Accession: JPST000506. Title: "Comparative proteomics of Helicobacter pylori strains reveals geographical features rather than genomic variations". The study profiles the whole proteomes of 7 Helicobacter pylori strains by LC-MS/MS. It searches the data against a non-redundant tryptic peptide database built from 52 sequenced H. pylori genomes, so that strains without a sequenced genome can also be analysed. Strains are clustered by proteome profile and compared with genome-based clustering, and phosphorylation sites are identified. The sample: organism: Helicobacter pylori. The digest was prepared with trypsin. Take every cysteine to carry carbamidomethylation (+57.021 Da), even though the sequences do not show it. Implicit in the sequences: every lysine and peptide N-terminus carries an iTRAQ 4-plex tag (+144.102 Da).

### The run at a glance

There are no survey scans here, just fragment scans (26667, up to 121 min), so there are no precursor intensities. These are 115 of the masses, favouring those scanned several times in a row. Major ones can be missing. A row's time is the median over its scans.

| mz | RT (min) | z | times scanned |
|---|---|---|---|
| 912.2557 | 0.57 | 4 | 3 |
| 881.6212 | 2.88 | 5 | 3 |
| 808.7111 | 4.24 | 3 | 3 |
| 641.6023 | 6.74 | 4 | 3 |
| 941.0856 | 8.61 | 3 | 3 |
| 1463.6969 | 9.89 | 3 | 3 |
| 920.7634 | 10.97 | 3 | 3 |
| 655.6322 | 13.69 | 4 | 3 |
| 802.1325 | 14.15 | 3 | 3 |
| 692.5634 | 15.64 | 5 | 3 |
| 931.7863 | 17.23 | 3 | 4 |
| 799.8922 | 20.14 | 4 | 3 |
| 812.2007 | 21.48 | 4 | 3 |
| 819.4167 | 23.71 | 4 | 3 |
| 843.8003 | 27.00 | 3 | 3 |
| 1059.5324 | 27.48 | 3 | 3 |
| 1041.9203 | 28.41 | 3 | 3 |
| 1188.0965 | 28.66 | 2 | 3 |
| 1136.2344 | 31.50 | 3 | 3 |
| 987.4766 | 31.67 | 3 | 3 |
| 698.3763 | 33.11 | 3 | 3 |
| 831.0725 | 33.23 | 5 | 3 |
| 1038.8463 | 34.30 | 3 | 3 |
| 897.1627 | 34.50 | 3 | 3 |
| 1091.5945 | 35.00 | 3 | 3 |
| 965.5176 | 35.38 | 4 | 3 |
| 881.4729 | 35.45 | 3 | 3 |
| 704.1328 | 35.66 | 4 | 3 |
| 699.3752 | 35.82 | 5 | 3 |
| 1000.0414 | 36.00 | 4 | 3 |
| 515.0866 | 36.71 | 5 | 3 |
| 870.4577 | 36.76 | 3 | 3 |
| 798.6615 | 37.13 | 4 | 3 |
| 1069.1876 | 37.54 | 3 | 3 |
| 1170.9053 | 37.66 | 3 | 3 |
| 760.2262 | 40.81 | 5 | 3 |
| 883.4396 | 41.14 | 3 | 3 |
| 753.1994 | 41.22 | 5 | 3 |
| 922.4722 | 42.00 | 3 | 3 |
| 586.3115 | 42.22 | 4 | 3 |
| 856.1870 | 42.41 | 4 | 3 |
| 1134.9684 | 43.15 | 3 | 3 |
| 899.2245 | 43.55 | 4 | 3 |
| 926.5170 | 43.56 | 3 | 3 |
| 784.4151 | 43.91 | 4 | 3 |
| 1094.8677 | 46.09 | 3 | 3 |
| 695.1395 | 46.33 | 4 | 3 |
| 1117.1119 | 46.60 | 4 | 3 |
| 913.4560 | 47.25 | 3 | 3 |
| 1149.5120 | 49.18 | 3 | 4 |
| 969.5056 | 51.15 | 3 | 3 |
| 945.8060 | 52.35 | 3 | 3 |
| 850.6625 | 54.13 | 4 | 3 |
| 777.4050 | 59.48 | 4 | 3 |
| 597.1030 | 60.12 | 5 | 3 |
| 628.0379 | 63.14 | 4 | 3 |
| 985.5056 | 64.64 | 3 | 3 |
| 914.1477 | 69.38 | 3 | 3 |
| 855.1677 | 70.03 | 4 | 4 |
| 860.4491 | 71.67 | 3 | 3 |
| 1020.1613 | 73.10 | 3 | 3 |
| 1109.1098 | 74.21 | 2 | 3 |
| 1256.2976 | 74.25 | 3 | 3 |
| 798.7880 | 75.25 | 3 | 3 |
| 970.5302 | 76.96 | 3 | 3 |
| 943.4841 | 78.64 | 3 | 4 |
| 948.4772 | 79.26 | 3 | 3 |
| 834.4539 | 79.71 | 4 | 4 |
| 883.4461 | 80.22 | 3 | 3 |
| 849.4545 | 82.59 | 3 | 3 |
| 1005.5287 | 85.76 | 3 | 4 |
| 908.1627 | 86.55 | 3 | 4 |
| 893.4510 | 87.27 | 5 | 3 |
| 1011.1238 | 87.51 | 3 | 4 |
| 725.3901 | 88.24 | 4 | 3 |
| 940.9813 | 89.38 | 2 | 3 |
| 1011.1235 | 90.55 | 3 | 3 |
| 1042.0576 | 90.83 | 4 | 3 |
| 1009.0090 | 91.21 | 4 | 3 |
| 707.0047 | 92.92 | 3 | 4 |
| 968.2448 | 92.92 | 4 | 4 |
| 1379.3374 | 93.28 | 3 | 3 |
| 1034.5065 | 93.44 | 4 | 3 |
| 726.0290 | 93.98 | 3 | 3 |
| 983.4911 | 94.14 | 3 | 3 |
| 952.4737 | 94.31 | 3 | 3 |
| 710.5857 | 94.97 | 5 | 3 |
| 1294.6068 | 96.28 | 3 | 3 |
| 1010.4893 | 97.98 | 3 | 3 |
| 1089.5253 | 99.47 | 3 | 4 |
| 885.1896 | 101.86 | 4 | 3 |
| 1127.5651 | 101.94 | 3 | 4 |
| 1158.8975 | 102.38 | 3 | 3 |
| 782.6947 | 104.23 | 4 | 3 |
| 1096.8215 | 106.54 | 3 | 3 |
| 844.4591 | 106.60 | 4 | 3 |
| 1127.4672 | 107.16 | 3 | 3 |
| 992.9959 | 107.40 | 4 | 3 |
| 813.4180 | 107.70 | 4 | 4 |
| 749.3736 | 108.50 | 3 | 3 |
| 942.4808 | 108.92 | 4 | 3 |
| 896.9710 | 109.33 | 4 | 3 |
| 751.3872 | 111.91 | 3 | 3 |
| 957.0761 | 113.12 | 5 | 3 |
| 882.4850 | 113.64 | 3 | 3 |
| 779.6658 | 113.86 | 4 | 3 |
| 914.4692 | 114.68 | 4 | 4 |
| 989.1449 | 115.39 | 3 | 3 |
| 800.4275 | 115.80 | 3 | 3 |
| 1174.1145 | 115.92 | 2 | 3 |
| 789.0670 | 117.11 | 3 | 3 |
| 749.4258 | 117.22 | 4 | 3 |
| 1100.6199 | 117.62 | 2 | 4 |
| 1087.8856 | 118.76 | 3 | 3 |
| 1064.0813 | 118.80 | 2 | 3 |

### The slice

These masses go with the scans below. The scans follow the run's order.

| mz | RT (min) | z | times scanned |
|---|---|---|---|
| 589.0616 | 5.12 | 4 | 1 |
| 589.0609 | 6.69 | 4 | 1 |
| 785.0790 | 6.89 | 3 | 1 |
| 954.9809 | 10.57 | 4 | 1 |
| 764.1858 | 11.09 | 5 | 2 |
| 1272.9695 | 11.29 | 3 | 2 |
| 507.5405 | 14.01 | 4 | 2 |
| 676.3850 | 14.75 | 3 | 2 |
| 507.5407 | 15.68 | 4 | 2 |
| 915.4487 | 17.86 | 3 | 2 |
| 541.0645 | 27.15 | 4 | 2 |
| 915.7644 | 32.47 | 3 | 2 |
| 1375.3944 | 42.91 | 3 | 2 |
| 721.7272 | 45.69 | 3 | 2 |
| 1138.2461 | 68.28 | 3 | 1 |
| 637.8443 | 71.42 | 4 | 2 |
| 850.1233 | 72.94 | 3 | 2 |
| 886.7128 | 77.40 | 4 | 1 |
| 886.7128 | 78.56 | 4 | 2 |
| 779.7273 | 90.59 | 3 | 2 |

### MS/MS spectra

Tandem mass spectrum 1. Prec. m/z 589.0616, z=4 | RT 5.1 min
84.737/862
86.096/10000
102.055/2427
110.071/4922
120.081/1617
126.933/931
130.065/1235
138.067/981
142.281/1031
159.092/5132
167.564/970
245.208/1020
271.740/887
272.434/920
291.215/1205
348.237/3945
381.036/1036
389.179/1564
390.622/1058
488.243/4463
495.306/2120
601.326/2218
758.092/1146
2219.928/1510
Shortlist:
#1 EDVIWELLNHAQEHFGK: probable
Peak labels:
84.737/862 "?"
86.096/10000 "immonium L/I"
102.055/2427 "immonium E"
110.071/4922 "immonium H"
120.081/1617 "immonium F"
126.933/931 "?"
130.065/1235 "?"
138.067/981 "?"
142.281/1031 "?"
159.092/5132 "immonium W"
167.564/970 "?"
245.208/1020 "?"
271.740/887 "?"
272.434/920 "?"
291.215/1205 "y1"
348.237/3945 "y2"
381.036/1036 "?"
389.179/1564 "b2"
390.622/1058 "?"
488.243/4463 "b3"
495.306/2120 "y3"
601.326/2218 "?"
758.092/1146 "?"
2219.928/1510 "?"

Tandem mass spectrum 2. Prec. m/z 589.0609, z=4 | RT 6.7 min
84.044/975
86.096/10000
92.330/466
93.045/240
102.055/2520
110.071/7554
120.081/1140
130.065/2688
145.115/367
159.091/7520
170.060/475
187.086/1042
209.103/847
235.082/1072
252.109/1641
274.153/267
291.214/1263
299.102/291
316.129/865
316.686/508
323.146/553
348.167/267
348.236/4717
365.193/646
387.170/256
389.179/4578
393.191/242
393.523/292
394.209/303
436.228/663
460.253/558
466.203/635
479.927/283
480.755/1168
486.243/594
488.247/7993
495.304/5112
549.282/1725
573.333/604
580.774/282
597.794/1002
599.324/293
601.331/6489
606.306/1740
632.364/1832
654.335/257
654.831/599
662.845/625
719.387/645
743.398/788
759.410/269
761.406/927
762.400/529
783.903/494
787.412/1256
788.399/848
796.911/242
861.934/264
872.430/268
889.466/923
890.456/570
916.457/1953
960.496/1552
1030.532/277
The same precursor as scan 1, but 2 min later. Recurring here: scan 1's b2, b3, y1, y2 and y3.
Shortlist:
#1 EDVIWELLNHAQEHFGK: confident
Peak labels:
84.044/975 "immonium E-H2O"
86.096/10000 "immonium L/I"
92.330/466 "?"
93.045/240 "?"
102.055/2520 "immonium E"
110.071/7554 "immonium H"
120.081/1140 "immonium F"
130.065/2688 "?"
145.115/367 "?"
159.091/7520 "immonium W"
170.060/475 "?"
187.086/1042 "?"
209.103/847 "HA internal"
235.082/1072 "?"
252.109/1641 "NH internal"
274.153/267 "b1"
291.214/1263 "y1"
299.102/291 "?"
316.129/865 "WE internal"
316.686/508 "y4++"
323.146/553 "NHA internal"
348.167/267 "?"
348.236/4717 "y2"
365.193/646 "LNH internal"
387.170/256 "?"
389.179/4578 "b2"
393.191/242 "?"
393.523/292 "?"
394.209/303 "?"
436.228/663 "y6-H2O++"
460.253/558 "a3"
466.203/635 "HAQE internal"
479.927/283 "y11+++"
480.755/1168 "y7++"
486.243/594 "?"
488.247/7993 "b3"
495.304/5112 "y3"
549.282/1725 "y8++"
573.333/604 "a4"
580.774/282 "?"
597.794/1002 "y9-NH3++"
599.324/293 "?"
601.331/6489 "b4"
606.306/1740 "y9++"
632.364/1832 "y4"
654.335/257 "y10-NH3++"
654.831/599 "?"
662.845/625 "y10++"
719.387/645 "y11++"
743.398/788 "y5-H2O"
759.410/269 "?"
761.406/927 "y5"
762.400/529 "?"
783.903/494 "y12++"
787.412/1256 "b5"
788.399/848 "b12-NH3++"
796.911/242 "b12++"
861.934/264 "?"
872.430/268 "y6-NH3"
889.466/923 "y6"
890.456/570 "?"
916.457/1953 "b6"
960.496/1552 "y7"
1030.532/277 "?"

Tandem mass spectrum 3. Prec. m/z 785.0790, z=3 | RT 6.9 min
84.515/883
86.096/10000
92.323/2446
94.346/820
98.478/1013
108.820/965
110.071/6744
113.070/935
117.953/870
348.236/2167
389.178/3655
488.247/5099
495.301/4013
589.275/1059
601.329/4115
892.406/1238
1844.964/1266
The same neutral mass as scan 2, in a different charge state and at about the same time. The peaks in common include that scan's b2, b3, b4, y2 and y3.
Shortlist:
#1 EDVIWELLNHAQEHFGK: probable
Peak labels:
84.515/883 "?"
86.096/10000 "immonium L/I"
92.323/2446 "?"
94.346/820 "?"
98.478/1013 "?"
108.820/965 "?"
110.071/6744 "immonium H"
113.070/935 "?"
117.953/870 "?"
348.236/2167 "y2"
389.178/3655 "b2"
488.247/5099 "b3"
495.301/4013 "y3"
589.275/1059 "?"
601.329/4115 "b4"
892.406/1238 "?"
1844.964/1266 "?"

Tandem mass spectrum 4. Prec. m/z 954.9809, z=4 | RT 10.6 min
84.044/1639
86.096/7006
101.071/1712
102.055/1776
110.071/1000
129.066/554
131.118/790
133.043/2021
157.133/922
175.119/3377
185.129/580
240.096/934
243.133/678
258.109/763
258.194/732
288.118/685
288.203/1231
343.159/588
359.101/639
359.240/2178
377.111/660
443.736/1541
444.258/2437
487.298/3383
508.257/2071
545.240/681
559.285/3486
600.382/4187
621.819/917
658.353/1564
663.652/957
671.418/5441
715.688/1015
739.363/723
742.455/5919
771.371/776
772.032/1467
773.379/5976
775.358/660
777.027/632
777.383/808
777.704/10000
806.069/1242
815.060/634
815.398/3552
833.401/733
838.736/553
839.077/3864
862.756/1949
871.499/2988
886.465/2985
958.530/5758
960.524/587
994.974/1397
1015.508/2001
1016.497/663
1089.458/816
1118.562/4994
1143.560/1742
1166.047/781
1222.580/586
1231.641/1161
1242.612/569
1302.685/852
Shortlist:
#1 LADDVDLEQVANETHGHVGADLAALCSEAALQAIR: confident
Peak labels:
84.044/1639 "immonium E-H2O"
86.096/7006 "immonium L/I"
101.071/1712 "immonium Q"
102.055/1776 "immonium E"
110.071/1000 "immonium H"
129.066/554 "GA internal"
131.118/790 "?"
133.043/2021 "immonium C(cam)"
157.133/922 "LA-CO internal"
175.119/3377 "y1"
185.129/580 "LA internal"
240.096/934 "EQ-H2O internal"
243.133/678 "LE internal"
258.109/763 "EQ internal"
258.194/732 "b1"
288.118/685 "SEA internal"
288.203/1231 "y2"
343.159/588 "VGAD internal"
359.101/639 "CSE-H2O internal"
359.240/2178 "y3"
377.111/660 "CSE internal"
443.736/1541 "?"
444.258/2437 "b3"
487.298/3383 "y4"
508.257/2071 "?"
545.240/681 "?"
559.285/3486 "b4"
600.382/4187 "y5"
621.819/917 "?"
658.353/1564 "b5"
663.652/957 "b17+++"
671.418/5441 "y6"
715.688/1015 "b19+++"
739.363/723 "b20+++"
742.455/5919 "y7"
771.371/776 "?"
772.032/1467 "?"
773.379/5976 "b6"
775.358/660 "?"
777.027/632 "?"
777.383/808 "?"
777.704/10000 "b21+++"
806.069/1242 "?"
815.060/634 "?"
815.398/3552 "b22+++"
833.401/733 "?"
838.736/553 "?"
839.077/3864 "b23+++"
862.756/1949 "b24+++"
871.499/2988 "y8"
886.465/2985 "b7"
958.530/5758 "y9"
960.524/587 "?"
994.974/1397 "b17++"
1015.508/2001 "b8"
1016.497/663 "?"
1089.458/816 "?"
1118.562/4994 "y10"
1143.560/1742 "b9"
1166.047/781 "b21++"
1222.580/586 "?"
1231.641/1161 "y11"
1242.612/569 "?"
1302.685/852 "y12"

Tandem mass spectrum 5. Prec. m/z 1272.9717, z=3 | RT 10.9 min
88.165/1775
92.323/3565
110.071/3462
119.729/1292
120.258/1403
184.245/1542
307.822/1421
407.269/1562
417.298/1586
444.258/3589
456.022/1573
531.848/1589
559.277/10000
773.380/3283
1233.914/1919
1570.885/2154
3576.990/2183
The same neutral mass as scan 4, in a different charge state and at about the same time. Recurring here: that scan's b3, b4 and b6.
Shortlist:
#1 LADDVDLEQVANETHGHVGADLAALCSEAALQAIR: possible
Peak labels:
88.165/1775 "?"
92.323/3565 "?"
110.071/3462 "immonium H"
119.729/1292 "?"
120.258/1403 "?"
184.245/1542 "?"
307.822/1421 "?"
407.269/1562 "?"
417.298/1586 "?"
444.258/3589 "b3"
456.022/1573 "?"
531.848/1589 "?"
559.277/10000 "b4"
773.380/3283 "b6"
1233.914/1919 "?"
1570.885/2154 "?"
3576.990/2183 "?"

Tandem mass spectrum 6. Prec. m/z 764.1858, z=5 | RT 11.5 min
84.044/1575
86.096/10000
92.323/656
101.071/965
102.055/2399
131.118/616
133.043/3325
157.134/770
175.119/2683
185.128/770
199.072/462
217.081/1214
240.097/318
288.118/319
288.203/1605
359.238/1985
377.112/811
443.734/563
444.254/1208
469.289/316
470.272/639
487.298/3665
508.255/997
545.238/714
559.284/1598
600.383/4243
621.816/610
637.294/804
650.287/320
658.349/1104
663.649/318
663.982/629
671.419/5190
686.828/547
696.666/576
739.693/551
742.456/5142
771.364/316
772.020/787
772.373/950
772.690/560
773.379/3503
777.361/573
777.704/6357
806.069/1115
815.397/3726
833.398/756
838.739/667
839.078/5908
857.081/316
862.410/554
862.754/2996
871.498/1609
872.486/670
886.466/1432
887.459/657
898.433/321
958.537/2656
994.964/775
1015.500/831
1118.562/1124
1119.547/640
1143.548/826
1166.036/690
Same neutral mass as scan 4, in a different charge state. Shared peaks include that scan's y3, y4, y5, y6, y7, y8, y9 and y10.
Shortlist:
#1 LADDVDLEQVANETHGHVGADLAALCSEAALQAIR: confident
Peak labels:
84.044/1575 "immonium E-H2O"
86.096/10000 "immonium L/I"
92.323/656 "?"
101.071/965 "immonium Q"
102.055/2399 "immonium E"
131.118/616 "?"
133.043/3325 "immonium C(cam)"
157.134/770 "LA-CO internal"
175.119/2683 "y1"
185.128/770 "LA internal"
199.072/462 "SE-H2O internal"
217.081/1214 "SE internal"
240.097/318 "?"
288.118/319 "SEA internal"
288.203/1605 "y2"
359.238/1985 "y3"
377.112/811 "CSE internal"
443.734/563 "?"
444.254/1208 "b3"
469.289/316 "y4-H2O"
470.272/639 "y4-NH3"
487.298/3665 "y4"
508.255/997 "?"
545.238/714 "?"
559.284/1598 "b4"
600.383/4243 "y5"
621.816/610 "?"
637.294/804 "?"
650.287/320 "?"
658.349/1104 "b5"
663.649/318 "b17+++"
663.982/629 "b17+++ M+1"
671.419/5190 "y6"
686.828/547 "?"
696.666/576 "b18+++"
739.693/551 "?"
742.456/5142 "y7"
771.364/316 "?"
772.020/787 "?"
772.373/950 "?"
772.690/560 "?"
773.379/3503 "b6"
777.361/573 "?"
777.704/6357 "b21+++"
806.069/1115 "?"
815.397/3726 "b22+++"
833.398/756 "?"
838.739/667 "?"
839.078/5908 "b23+++"
857.081/316 "?"
862.410/554 "?"
862.754/2996 "b24+++"
871.498/1609 "y8"
872.486/670 "?"
886.466/1432 "b7"
887.459/657 "?"
898.433/321 "?"
958.537/2656 "y9"
994.964/775 "b17++"
1015.500/831 "b8"
1118.562/1124 "y10"
1119.547/640 "?"
1143.548/826 "?"
1166.036/690 "?"

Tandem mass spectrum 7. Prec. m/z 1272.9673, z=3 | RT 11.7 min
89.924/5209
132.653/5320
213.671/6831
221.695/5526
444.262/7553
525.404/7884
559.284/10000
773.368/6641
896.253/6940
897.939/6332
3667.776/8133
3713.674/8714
The same neutral mass as scan 6, in a different charge state and at about the same time. The peaks in common include that scan's b3, b4 and b6.
Shortlist:
#1 LADDVDLEQVANETHGHVGADLAALCSEAALQAIR: possible
Peak labels:
89.924/5209 "?"
132.653/5320 "?"
213.671/6831 "?"
221.695/5526 "?"
444.262/7553 "b3"
525.404/7884 "?"
559.284/10000 "b4"
773.368/6641 "b6"
896.253/6940 "?"
897.939/6332 "b15++"
3667.776/8133 "?"
3713.674/8714 "?"

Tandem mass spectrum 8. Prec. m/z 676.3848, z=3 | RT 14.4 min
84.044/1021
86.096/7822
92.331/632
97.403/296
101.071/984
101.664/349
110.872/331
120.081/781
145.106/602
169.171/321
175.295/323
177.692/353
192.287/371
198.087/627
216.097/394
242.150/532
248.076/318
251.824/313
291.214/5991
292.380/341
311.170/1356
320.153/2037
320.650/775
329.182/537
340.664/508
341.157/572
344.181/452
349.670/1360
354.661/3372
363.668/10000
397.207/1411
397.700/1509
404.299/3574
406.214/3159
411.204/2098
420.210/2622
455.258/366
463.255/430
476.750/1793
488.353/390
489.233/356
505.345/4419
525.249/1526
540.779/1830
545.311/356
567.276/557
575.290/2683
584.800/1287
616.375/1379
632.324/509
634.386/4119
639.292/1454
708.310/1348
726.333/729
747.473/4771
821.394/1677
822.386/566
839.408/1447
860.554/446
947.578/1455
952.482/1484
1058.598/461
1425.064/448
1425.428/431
Shortlist:
#1 NEHNSILQSLLETLK: confident
Peak labels:
84.044/1021 "immonium E-H2O"
86.096/7822 "immonium L/I"
92.331/632 "?"
97.403/296 "?"
101.071/984 "immonium Q"
101.664/349 "?"
110.872/331 "?"
120.081/781 "?"
145.106/602 "?"
169.171/321 "?"
175.295/323 "?"
177.692/353 "?"
192.287/371 "?"
198.087/627 "QS-H2O internal"
216.097/394 "QS internal"
242.150/532 "LQ internal"
248.076/318 "?"
251.824/313 "?"
291.214/5991 "y1"
292.380/341 "?"
311.170/1356 "LQS-H2O internal"
320.153/2037 "b4++"
320.650/775 "?"
329.182/537 "LQS internal"
340.664/508 "?"
341.157/572 "?"
344.181/452 "LET internal"
349.670/1360 "?"
354.661/3372 "b5-H2O++"
363.668/10000 "b5++"
397.207/1411 "?"
397.700/1509 "?"
404.299/3574 "y2"
406.214/3159 "?"
411.204/2098 "b6-H2O++"
420.210/2622 "b6++"
455.258/366 "?"
463.255/430 "?"
476.750/1793 "b7++"
488.353/390 "?"
489.233/356 "?"
505.345/4419 "y3"
525.249/1526 "b3"
540.779/1830 "b8++"
545.311/356 "?"
567.276/557 "?"
575.290/2683 "b9-H2O++"
584.800/1287 "?"
616.375/1379 "y4-H2O"
632.324/509 "b10-NH3++"
634.386/4119 "y4"
639.292/1454 "b4"
708.310/1348 "b5-H2O"
726.333/729 "b5"
747.473/4771 "y5"
821.394/1677 "b6-H2O"
822.386/566 "b6-NH3"
839.408/1447 "b6"
860.554/446 "y6"
947.578/1455 "y7"
952.482/1484 "b7"
1058.598/461 "?"
1425.064/448 "?"
1425.428/431 "?"

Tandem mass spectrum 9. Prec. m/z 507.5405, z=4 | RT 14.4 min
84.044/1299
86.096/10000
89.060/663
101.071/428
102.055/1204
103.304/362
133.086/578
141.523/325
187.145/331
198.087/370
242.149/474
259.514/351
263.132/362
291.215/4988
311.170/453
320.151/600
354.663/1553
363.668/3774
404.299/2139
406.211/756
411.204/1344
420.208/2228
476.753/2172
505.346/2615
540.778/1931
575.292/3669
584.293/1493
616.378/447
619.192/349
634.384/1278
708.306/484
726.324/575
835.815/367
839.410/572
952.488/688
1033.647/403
The same neutral mass as scan 8, at another charge and at about the same time. Recurring here: scan 8's b6++, b7, b7++, b8++, y1, y2, y3 and y4.
Shortlist:
#1 NEHNSILQSLLETLK: confident
Peak labels:
84.044/1299 "immonium E-H2O"
86.096/10000 "immonium L/I"
89.060/663 "?"
101.071/428 "immonium Q"
102.055/1204 "immonium E"
103.304/362 "?"
133.086/578 "?"
141.523/325 "?"
187.145/331 "?"
198.087/370 "?"
242.149/474 "LQ internal"
259.514/351 "?"
263.132/362 "b3++"
291.215/4988 "y1"
311.170/453 "?"
320.151/600 "b4++"
354.663/1553 "b5-H2O++"
363.668/3774 "b5++"
404.299/2139 "y2"
406.211/756 "?"
411.204/1344 "b6-H2O++"
420.208/2228 "b6++"
476.753/2172 "b7++"
505.346/2615 "y3"
540.778/1931 "b8++"
575.292/3669 "b9-H2O++"
584.293/1493 "b9++"
616.378/447 "y4-H2O"
619.192/349 "?"
634.384/1278 "y4"
708.306/484 "b5-H2O"
726.324/575 "b5"
835.815/367 "?"
839.410/572 "b6"
952.488/688 "b7"
1033.647/403 "?"

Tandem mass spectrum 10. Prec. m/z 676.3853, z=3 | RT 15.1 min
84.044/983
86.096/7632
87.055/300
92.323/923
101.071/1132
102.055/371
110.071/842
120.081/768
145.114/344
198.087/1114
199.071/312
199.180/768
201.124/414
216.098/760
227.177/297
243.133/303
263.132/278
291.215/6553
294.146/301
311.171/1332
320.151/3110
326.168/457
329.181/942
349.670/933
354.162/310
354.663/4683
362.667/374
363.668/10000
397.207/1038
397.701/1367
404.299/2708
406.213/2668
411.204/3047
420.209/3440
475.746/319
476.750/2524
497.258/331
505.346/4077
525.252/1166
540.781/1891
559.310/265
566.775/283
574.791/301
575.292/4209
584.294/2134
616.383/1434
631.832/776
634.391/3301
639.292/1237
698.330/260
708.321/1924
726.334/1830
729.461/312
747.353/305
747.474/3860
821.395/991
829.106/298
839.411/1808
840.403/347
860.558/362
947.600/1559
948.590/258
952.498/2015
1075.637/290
The same neutral mass as scan 9, at another charge. The peaks in common include that scan's b7, b7++, b8++, b9++, y1, y2, y3 and y4.
Shortlist:
#1 NEHNSILQSLLETLK: confident
Peak labels:
84.044/983 "immonium E-H2O"
86.096/7632 "immonium L/I"
87.055/300 "immonium N"
92.323/923 "?"
101.071/1132 "immonium Q"
102.055/371 "immonium E"
110.071/842 "immonium H"
120.081/768 "?"
145.114/344 "?"
198.087/1114 "QS-H2O internal"
199.071/312 "?"
199.180/768 "IL-CO internal"
201.124/414 "SI internal"
216.098/760 "QS internal"
227.177/297 "IL internal"
243.133/303 "LE internal"
263.132/278 "b3++"
291.215/6553 "y1"
294.146/301 "?"
311.171/1332 "LQS-H2O internal"
320.151/3110 "b4++"
326.168/457 "?"
329.181/942 "LQS internal"
349.670/933 "?"
354.162/310 "?"
354.663/4683 "b5-H2O++"
362.667/374 "?"
363.668/10000 "b5++"
397.207/1038 "?"
397.701/1367 "?"
404.299/2708 "y2"
406.213/2668 "?"
411.204/3047 "b6-H2O++"
420.209/3440 "b6++"
475.746/319 "?"
476.750/2524 "b7++"
497.258/331 "a3"
505.346/4077 "y3"
525.252/1166 "b3"
540.781/1891 "b8++"
559.310/265 "?"
566.775/283 "?"
574.791/301 "?"
575.292/4209 "b9-H2O++"
584.294/2134 "b9++"
616.383/1434 "y4-H2O"
631.832/776 "b10-H2O++"
634.391/3301 "y4"
639.292/1237 "b4"
698.330/260 "a5"
708.321/1924 "b5-H2O"
726.334/1830 "b5"
729.461/312 "y5-H2O"
747.353/305 "?"
747.474/3860 "y5"
821.395/991 "b6-H2O"
829.106/298 "?"
839.411/1808 "b6"
840.403/347 "?"
860.558/362 "y6"
947.600/1559 "y7"
948.590/258 "?"
952.498/2015 "b7"
1075.637/290 "y8"

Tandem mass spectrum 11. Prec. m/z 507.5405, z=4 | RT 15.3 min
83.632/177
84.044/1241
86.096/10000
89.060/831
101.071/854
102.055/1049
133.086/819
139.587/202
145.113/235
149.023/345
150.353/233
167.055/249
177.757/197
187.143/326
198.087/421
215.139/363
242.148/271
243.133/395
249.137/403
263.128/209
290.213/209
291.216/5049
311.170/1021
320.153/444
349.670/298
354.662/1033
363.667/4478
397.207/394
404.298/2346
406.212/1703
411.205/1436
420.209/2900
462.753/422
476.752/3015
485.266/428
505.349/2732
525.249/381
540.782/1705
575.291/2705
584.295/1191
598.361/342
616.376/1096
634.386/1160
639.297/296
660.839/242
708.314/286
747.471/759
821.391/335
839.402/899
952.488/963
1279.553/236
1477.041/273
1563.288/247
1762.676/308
The same precursor as scan 9. Recurring here: that scan's b7, b7++, b8++, b9++, y1, y2, y3 and y4.
Shortlist:
#1 NEHNSILQSLLETLK: confident
Peak labels:
83.632/177 "?"
84.044/1241 "immonium E-H2O"
86.096/10000 "immonium L/I"
89.060/831 "?"
101.071/854 "immonium Q"
102.055/1049 "immonium E"
133.086/819 "?"
139.587/202 "?"
145.113/235 "?"
149.023/345 "?"
150.353/233 "?"
167.055/249 "?"
177.757/197 "?"
187.143/326 "TL-CO internal"
198.087/421 "?"
215.139/363 "TL internal"
242.148/271 "LQ internal"
243.133/395 "LE internal"
249.137/403 "?"
263.128/209 "b3++"
290.213/209 "?"
291.216/5049 "y1"
311.170/1021 "?"
320.153/444 "b4++"
349.670/298 "?"
354.662/1033 "b5-H2O++"
363.667/4478 "b5++"
397.207/394 "?"
404.298/2346 "y2"
406.212/1703 "?"
411.205/1436 "b6-H2O++"
420.209/2900 "b6++"
462.753/422 "?"
476.752/3015 "b7++"
485.266/428 "?"
505.349/2732 "y3"
525.249/381 "b3"
540.782/1705 "b8++"
575.291/2705 "b9-H2O++"
584.295/1191 "b9++"
598.361/342 "?"
616.376/1096 "y4-H2O"
634.386/1160 "y4"
639.297/296 "b4"
660.839/242 "?"
708.314/286 "b5-H2O"
747.471/759 "y5"
821.391/335 "b6-H2O"
839.402/899 "b6"
952.488/963 "b7"
1279.553/236 "?"
1477.041/273 "?"
1563.288/247 "?"
1762.676/308 "?"

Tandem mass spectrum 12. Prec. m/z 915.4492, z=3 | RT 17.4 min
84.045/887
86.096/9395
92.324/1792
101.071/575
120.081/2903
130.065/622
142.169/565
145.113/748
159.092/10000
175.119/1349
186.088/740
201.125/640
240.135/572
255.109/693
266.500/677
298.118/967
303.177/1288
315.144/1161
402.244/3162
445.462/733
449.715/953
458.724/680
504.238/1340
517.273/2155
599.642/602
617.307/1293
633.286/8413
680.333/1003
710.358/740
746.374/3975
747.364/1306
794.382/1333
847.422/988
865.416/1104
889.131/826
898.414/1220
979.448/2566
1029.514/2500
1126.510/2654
Shortlist:
#1 ETEEITSLWQGSLFNANYDVQR: confident
Peak labels:
84.045/887 "immonium E-H2O"
86.096/9395 "immonium L/I"
92.324/1792 "?"
101.071/575 "immonium Q"
120.081/2903 "immonium F"
130.065/622 "?"
142.169/565 "?"
145.113/748 "?"
159.092/10000 "immonium W"
175.119/1349 "y1"
186.088/740 "QG internal"
201.125/640 "SL internal"
240.135/572 "?"
255.109/693 "?"
266.500/677 "?"
298.118/967 "?"
303.177/1288 "y2"
315.144/1161 "WQ internal"
402.244/3162 "y3"
445.462/733 "?"
449.715/953 "?"
458.724/680 "?"
504.238/1340 "b3"
517.273/2155 "y4"
599.642/602 "?"
617.307/1293 "?"
633.286/8413 "b4"
680.333/1003 "y5"
710.358/740 "?"
746.374/3975 "b5"
747.364/1306 "y13-H2O++"
794.382/1333 "y6"
847.422/988 "b6"
865.416/1104 "y7"
889.131/826 "?"
898.414/1220 "?"
979.448/2566 "y8"
1029.514/2500 "b8-H2O"
1126.510/2654 "y9"

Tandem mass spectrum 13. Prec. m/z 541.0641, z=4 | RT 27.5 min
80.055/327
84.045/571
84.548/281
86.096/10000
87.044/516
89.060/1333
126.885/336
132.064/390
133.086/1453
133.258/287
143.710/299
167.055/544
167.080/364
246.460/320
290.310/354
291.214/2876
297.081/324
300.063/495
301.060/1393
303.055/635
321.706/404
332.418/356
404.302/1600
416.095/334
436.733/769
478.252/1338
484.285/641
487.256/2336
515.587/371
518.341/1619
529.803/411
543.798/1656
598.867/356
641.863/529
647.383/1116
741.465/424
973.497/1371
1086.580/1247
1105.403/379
Shortlist:
#1 RILDDDTIITTLENLK: confident
Peak labels:
80.055/327 "?"
84.045/571 "immonium E-H2O"
84.548/281 "?"
86.096/10000 "immonium L/I"
87.044/516 "?"
89.060/1333 "?"
126.885/336 "?"
132.064/390 "?"
133.086/1453 "?"
133.258/287 "?"
143.710/299 "?"
167.055/544 "?"
167.080/364 "?"
246.460/320 "?"
290.310/354 "?"
291.214/2876 "y1"
297.081/324 "?"
300.063/495 "?"
301.060/1393 "?"
303.055/635 "?"
321.706/404 "b4++"
332.418/356 "?"
404.302/1600 "y2"
416.095/334 "?"
436.733/769 "b6++"
478.252/1338 "b7-H2O++"
484.285/641 "?"
487.256/2336 "b7++"
515.587/371 "?"
518.341/1619 "y3"
529.803/411 "?"
543.798/1656 "b8++"
598.867/356 "?"
641.863/529 "b10-H2O++"
647.383/1116 "y4"
741.465/424 "?"
973.497/1371 "b7"
1086.580/1247 "b8"
1105.403/379 "?"

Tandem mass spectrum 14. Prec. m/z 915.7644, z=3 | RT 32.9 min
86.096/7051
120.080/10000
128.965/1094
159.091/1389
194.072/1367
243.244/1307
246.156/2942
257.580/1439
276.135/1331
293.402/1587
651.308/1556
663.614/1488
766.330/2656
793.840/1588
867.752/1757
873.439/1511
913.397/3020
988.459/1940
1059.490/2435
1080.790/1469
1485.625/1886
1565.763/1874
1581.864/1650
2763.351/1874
Shortlist:
#1 IYDDDFFQNLDGVAN(+0.98)ALDNVDAR: probable
Peak labels:
86.096/7051 "immonium L/I"
120.080/10000 "immonium F"
128.965/1094 "?"
159.091/1389 "?"
194.072/1367 "?"
243.244/1307 "?"
246.156/2942 "y2"
257.580/1439 "?"
276.135/1331 "?"
293.402/1587 "?"
651.308/1556 "b4"
663.614/1488 "?"
766.330/2656 "b5"
793.840/1588 "?"
867.752/1757 "?"
873.439/1511 "y8"
913.397/3020 "b6"
988.459/1940 "y9"
1059.490/2435 "y10"
1080.790/1469 "?"
1485.625/1886 "?"
1565.763/1874 "?"
1581.864/1650 "?"
2763.351/1874 "?"

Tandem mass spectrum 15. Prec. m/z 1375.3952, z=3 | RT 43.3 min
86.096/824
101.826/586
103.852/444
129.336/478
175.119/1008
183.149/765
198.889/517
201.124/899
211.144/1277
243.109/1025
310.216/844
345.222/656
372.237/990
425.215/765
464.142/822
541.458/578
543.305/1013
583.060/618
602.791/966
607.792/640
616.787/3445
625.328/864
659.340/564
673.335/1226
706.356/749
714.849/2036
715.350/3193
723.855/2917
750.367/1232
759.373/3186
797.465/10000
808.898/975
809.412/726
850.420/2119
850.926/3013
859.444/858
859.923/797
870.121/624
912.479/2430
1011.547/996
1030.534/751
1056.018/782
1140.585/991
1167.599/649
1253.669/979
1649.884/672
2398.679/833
Shortlist: unassigned

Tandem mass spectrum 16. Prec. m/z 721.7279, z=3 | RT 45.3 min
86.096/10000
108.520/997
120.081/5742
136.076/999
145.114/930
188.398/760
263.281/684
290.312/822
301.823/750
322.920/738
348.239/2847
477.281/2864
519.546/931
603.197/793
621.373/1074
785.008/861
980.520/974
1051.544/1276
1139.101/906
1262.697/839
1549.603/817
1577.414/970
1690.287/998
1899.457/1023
Shortlist:
#1 ISYISTGGGAFLEFVEGK: probable
Peak labels:
86.096/10000 "immonium L/I"
108.520/997 "?"
120.081/5742 "immonium F"
136.076/999 "immonium Y"
145.114/930 "?"
188.398/760 "?"
263.281/684 "?"
290.312/822 "?"
301.823/750 "?"
322.920/738 "?"
348.239/2847 "y2"
477.281/2864 "y3"
519.546/931 "?"
603.197/793 "?"
621.373/1074 "b4"
785.008/861 "?"
980.520/974 "b9"
1051.544/1276 "b10"
1139.101/906 "?"
1262.697/839 "?"
1549.603/817 "?"
1577.414/970 "?"
1690.287/998 "?"
1899.457/1023 "?"

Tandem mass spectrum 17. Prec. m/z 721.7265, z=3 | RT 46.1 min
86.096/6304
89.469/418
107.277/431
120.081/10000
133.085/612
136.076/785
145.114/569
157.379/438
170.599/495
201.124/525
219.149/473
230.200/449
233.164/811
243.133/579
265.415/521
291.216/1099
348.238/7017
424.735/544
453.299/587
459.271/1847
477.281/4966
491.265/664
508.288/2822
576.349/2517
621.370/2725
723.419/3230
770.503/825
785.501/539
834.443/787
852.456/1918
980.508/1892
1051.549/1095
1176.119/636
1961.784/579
Same precursor as scan 16. The peaks in common include scan 16's b4, b9, b10, y2 and y3.
Shortlist:
#1 ISYISTGGGAFLEFVEGK: confident
Peak labels:
86.096/6304 "immonium L/I"
89.469/418 "?"
107.277/431 "?"
120.081/10000 "immonium F"
133.085/612 "?"
136.076/785 "immonium Y"
145.114/569 "?"
157.379/438 "?"
170.599/495 "?"
201.124/525 "IS internal"
219.149/473 "?"
230.200/449 "a1"
233.164/811 "?"
243.133/579 "LE internal"
265.415/521 "?"
291.216/1099 "y1"
348.238/7017 "y2"
424.735/544 "?"
453.299/587 "?"
459.271/1847 "y3-H2O"
477.281/4966 "y3"
491.265/664 "?"
508.288/2822 "b3"
576.349/2517 "y4"
621.370/2725 "b4"
723.419/3230 "y5"
770.503/825 "?"
785.501/539 "?"
834.443/787 "y6-H2O"
852.456/1918 "y6"
980.508/1892 "b9"
1051.549/1095 "b10"
1176.119/636 "?"
1961.784/579 "?"

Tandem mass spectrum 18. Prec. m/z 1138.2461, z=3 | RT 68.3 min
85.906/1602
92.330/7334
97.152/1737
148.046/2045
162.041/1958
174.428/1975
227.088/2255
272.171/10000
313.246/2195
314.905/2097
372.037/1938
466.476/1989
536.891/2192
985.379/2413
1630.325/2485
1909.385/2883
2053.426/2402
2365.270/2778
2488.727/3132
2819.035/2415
Shortlist:
#1 EAVYTMGLN(+0.98)GGQLGYLLDPNGEKCVTAPR: unlikely
#2 EAVYTMGLNGGQLGYLLDPN(+0.98)GEKCVTAPR: unlikely
#3 EAVYTMGLNGGQLGYLLDPNGEKCVTAPR at M+1: unlikely
Deamidation and a 13C precursor both add about 1 Da.
Peak labels under the best match:
85.906/1602 "?"
92.330/7334 "?"
97.152/1737 "?"
148.046/2045 "?"
162.041/1958 "?"
174.428/1975 "?"
227.088/2255 "?"
272.171/10000 "y2"
313.246/2195 "?"
314.905/2097 "?"
372.037/1938 "?"
466.476/1989 "?"
536.891/2192 "?"
985.379/2413 "?"
1630.325/2485 "?"
1909.385/2883 "?"
2053.426/2402 "?"
2365.270/2778 "?"
2488.727/3132 "?"
2819.035/2415 "?"

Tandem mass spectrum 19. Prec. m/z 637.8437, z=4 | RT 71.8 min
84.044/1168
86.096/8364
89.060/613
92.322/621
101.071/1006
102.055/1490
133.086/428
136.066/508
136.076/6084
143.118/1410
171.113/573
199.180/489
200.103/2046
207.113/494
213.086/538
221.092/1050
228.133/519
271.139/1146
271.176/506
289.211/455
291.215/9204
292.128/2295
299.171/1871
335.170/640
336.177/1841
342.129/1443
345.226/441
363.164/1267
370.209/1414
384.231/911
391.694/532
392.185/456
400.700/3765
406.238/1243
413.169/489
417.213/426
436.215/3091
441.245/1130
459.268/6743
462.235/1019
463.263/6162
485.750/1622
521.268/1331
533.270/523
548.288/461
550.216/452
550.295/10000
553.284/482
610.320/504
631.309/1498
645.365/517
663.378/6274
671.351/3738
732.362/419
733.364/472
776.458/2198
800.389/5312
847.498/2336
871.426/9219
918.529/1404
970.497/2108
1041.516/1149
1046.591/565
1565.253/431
Shortlist:
#1 SINPDEAVAYGAAVQAAILSGDK: confident
Peak labels:
84.044/1168 "immonium E-H2O"
86.096/8364 "immonium L/I"
89.060/613 "?"
92.322/621 "?"
101.071/1006 "immonium Q"
102.055/1490 "immonium E"
133.086/428 "?"
136.066/508 "?"
136.076/6084 "immonium Y"
143.118/1410 "AV-CO internal"
171.113/573 "AV internal"
199.180/489 "?"
200.103/2046 "QA internal"
207.113/494 "?"
213.086/538 "PD internal"
221.092/1050 "YG internal"
228.133/519 "IN internal"
271.139/1146 "QAA internal"
271.176/506 "?"
289.211/455 "?"
291.215/9204 "y1"
292.128/2295 "AYG internal"
299.171/1871 "AVQ internal"
335.170/640 "?"
336.177/1841 "?"
342.129/1443 "PDE internal"
345.226/441 "b2"
363.164/1267 "AYGA internal"
370.209/1414 "AAVQ internal"
384.231/911 "?"
391.694/532 "?"
392.185/456 "?"
400.700/3765 "?"
406.238/1243 "y2"
413.169/489 "PDEA internal"
417.213/426 "?"
436.215/3091 "?"
441.245/1130 "?"
459.268/6743 "b3"
462.235/1019 "?"
463.263/6162 "y3"
485.750/1622 "?"
521.268/1331 "?"
533.270/523 "y4-NH3"
548.288/461 "?"
550.216/452 "?"
550.295/10000 "y4"
553.284/482 "?"
610.320/504 "?"
631.309/1498 "?"
645.365/517 "y5-H2O"
663.378/6274 "y5"
671.351/3738 "b5"
732.362/419 "?"
733.364/472 "?"
776.458/2198 "y6"
800.389/5312 "b6"
847.498/2336 "y7"
871.426/9219 "b7"
918.529/1404 "y8"
970.497/2108 "b8"
1041.516/1149 "?"
1046.591/565 "y9"
1565.253/431 "?"

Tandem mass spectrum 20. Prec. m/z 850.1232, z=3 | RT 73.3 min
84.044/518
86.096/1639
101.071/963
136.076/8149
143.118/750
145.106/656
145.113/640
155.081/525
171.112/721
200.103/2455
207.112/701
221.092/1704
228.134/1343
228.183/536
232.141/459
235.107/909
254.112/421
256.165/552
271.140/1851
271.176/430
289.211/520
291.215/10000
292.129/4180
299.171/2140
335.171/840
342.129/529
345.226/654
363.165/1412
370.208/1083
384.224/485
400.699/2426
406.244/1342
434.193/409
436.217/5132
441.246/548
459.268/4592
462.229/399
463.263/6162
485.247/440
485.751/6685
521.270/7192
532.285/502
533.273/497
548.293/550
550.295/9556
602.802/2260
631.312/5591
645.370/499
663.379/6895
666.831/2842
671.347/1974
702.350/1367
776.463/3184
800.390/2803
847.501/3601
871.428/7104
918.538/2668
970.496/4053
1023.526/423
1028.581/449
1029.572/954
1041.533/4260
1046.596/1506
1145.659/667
Same neutral mass as scan 19, at another charge, but 2 min later. Recurring here: that scan's y2, y3, y4, y5, y6, y7, y8 and y9.
Shortlist:
#1 SINPDEAVAYGAAVQAAILSGDK: confident
Peak labels:
84.044/518 "immonium E-H2O"
86.096/1639 "immonium L/I"
101.071/963 "immonium Q"
136.076/8149 "immonium Y"
143.118/750 "AV-CO internal"
145.106/656 "?"
145.113/640 "?"
155.081/525 "?"
171.112/721 "AV internal"
200.103/2455 "QA internal"
207.112/701 "AY-CO internal"
221.092/1704 "YG internal"
228.134/1343 "IN internal"
228.183/536 "?"
232.141/459 "b1"
235.107/909 "AY internal"
254.112/421 "?"
256.165/552 "AAI internal"
271.140/1851 "QAA internal"
271.176/430 "?"
289.211/520 "?"
291.215/10000 "y1"
292.129/4180 "AYG internal"
299.171/2140 "AVQ internal"
335.171/840 "?"
342.129/529 "PDE internal"
345.226/654 "b2"
363.165/1412 "AYGA internal"
370.208/1083 "AAVQ internal"
384.224/485 "QAAI internal"
400.699/2426 "?"
406.244/1342 "y2"
434.193/409 "?"
436.217/5132 "?"
441.246/548 "?"
459.268/4592 "b3"
462.229/399 "?"
463.263/6162 "y3"
485.247/440 "?"
485.751/6685 "?"
521.270/7192 "?"
532.285/502 "y4-H2O"
533.273/497 "y4-NH3"
548.293/550 "?"
550.295/9556 "y4"
602.802/2260 "?"
631.312/5591 "?"
645.370/499 "y5-H2O"
663.379/6895 "y5"
666.831/2842 "?"
671.347/1974 "b5"
702.350/1367 "?"
776.463/3184 "y6"
800.390/2803 "b6"
847.501/3601 "y7"
871.428/7104 "b7"
918.538/2668 "y8"
970.496/4053 "b8"
1023.526/423 "b9-H2O"
1028.581/449 "y9-H2O"
1029.572/954 "y9-NH3"
1041.533/4260 "b9"
1046.596/1506 "y9"
1145.659/667 "y10"

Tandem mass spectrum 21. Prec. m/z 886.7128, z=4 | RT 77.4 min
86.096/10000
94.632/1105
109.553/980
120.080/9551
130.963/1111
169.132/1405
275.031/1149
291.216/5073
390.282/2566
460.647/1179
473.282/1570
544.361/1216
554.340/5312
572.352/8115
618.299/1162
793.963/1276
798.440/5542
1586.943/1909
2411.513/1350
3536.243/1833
Shortlist:
#1 QLSVPEFISLPVGTVENQQGQDIDDNWVK: possible
Peak labels:
86.096/10000 "immonium L/I"
94.632/1105 "?"
109.553/980 "?"
120.080/9551 "immonium F"
130.963/1111 "?"
169.132/1405 "?"
275.031/1149 "?"
291.216/5073 "y1"
390.282/2566 "y2"
460.647/1179 "?"
473.282/1570 "b3"
544.361/1216 "?"
554.340/5312 "b4-H2O"
572.352/8115 "b4"
618.299/1162 "?"
793.963/1276 "?"
798.440/5542 "b6"
1586.943/1909 "?"
2411.513/1350 "?"
3536.243/1833 "?"

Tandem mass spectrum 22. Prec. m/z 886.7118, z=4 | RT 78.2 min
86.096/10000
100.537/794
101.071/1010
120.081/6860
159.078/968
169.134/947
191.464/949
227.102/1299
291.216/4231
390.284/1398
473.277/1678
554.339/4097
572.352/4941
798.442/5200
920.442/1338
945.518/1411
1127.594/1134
Shortlist:
#1 QLSVPEFISLPVGTVENQQGQDIDDNWVK: probable
Peak labels:
86.096/10000 "immonium L/I"
100.537/794 "?"
101.071/1010 "immonium Q"
120.081/6860 "immonium F"
159.078/968 "GT internal"
169.134/947 "?"
191.464/949 "?"
227.102/1299 "PE internal"
291.216/4231 "y1"
390.284/1398 "y2"
473.277/1678 "b3"
554.339/4097 "b4-H2O"
572.352/4941 "b4"
798.442/5200 "b6"
920.442/1338 "y6"
945.518/1411 "b7"
1127.594/1134 "?"

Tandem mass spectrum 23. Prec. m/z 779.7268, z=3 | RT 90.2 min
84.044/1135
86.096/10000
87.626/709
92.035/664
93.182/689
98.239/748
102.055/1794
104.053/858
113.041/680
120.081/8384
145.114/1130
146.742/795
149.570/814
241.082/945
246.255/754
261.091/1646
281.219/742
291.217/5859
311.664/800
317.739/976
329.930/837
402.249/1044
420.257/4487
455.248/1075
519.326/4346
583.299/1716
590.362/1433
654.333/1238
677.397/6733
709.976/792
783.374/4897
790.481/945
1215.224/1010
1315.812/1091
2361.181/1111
Shortlist:
#1 FYQAEMEELDFISAVEK: confident
Peak labels:
84.044/1135 "immonium E-H2O"
86.096/10000 "immonium L/I"
87.626/709 "?"
92.035/664 "?"
93.182/689 "?"
98.239/748 "?"
102.055/1794 "immonium E"
104.053/858 "immonium M"
113.041/680 "?"
120.081/8384 "immonium F"
145.114/1130 "?"
146.742/795 "?"
149.570/814 "?"
241.082/945 "?"
246.255/754 "?"
261.091/1646 "EM internal"
281.219/742 "?"
291.217/5859 "y1"
311.664/800 "?"
317.739/976 "?"
329.930/837 "?"
402.249/1044 "y2-H2O"
420.257/4487 "y2"
455.248/1075 "b2"
519.326/4346 "y3"
583.299/1716 "b3"
590.362/1433 "y4"
654.333/1238 "b4"
677.397/6733 "y5"
709.976/792 "?"
783.374/4897 "b5"
790.481/945 "y6"
1215.224/1010 "?"
1315.812/1091 "?"
2361.181/1111 "?"

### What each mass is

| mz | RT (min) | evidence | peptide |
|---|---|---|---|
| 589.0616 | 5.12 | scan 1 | EDVIWELLNHAQEHFGK |
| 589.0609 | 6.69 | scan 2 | EDVIWELLNHAQEHFGK |
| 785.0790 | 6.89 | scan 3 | EDVIWELLNHAQEHFGK |
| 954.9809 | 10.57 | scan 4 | LADDVDLEQVANETHGHVGADLAALCSEAALQAIR |
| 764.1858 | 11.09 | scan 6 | LADDVDLEQVANETHGHVGADLAALCSEAALQAIR |
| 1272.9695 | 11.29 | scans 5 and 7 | LADDVDLEQVANETHGHVGADLAALCSEAALQAIR (uncertain) |
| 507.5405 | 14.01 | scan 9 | NEHNSILQSLLETLK |
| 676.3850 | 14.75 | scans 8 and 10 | NEHNSILQSLLETLK |
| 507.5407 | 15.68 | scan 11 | NEHNSILQSLLETLK |
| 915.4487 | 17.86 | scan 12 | ETEEITSLWQGSLFNANYDVQR |
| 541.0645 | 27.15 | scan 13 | RILDDDTIITTLENLK |
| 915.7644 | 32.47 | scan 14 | IYDDDFFQNLDGVAN(+0.98)ALDNVDAR |
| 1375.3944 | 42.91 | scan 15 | unlabelled |
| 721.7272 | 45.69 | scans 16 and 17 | ISYISTGGGAFLEFVEGK |
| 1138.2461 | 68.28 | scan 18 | EAVYTMGLN(+0.98)GGQLGYLLDPNGEKCVTAPR (only a guess) |
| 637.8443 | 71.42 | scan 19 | SINPDEAVAYGAAVQAAILSGDK |
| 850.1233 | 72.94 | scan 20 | SINPDEAVAYGAAVQAAILSGDK |
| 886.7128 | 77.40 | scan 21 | QLSVPEFISLPVGTVENQQGQDIDDNWVK (uncertain) |
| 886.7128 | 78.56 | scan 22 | QLSVPEFISLPVGTVENQQGQDIDDNWVK |
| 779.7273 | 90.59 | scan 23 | FYQAEMEELDFISAVEK |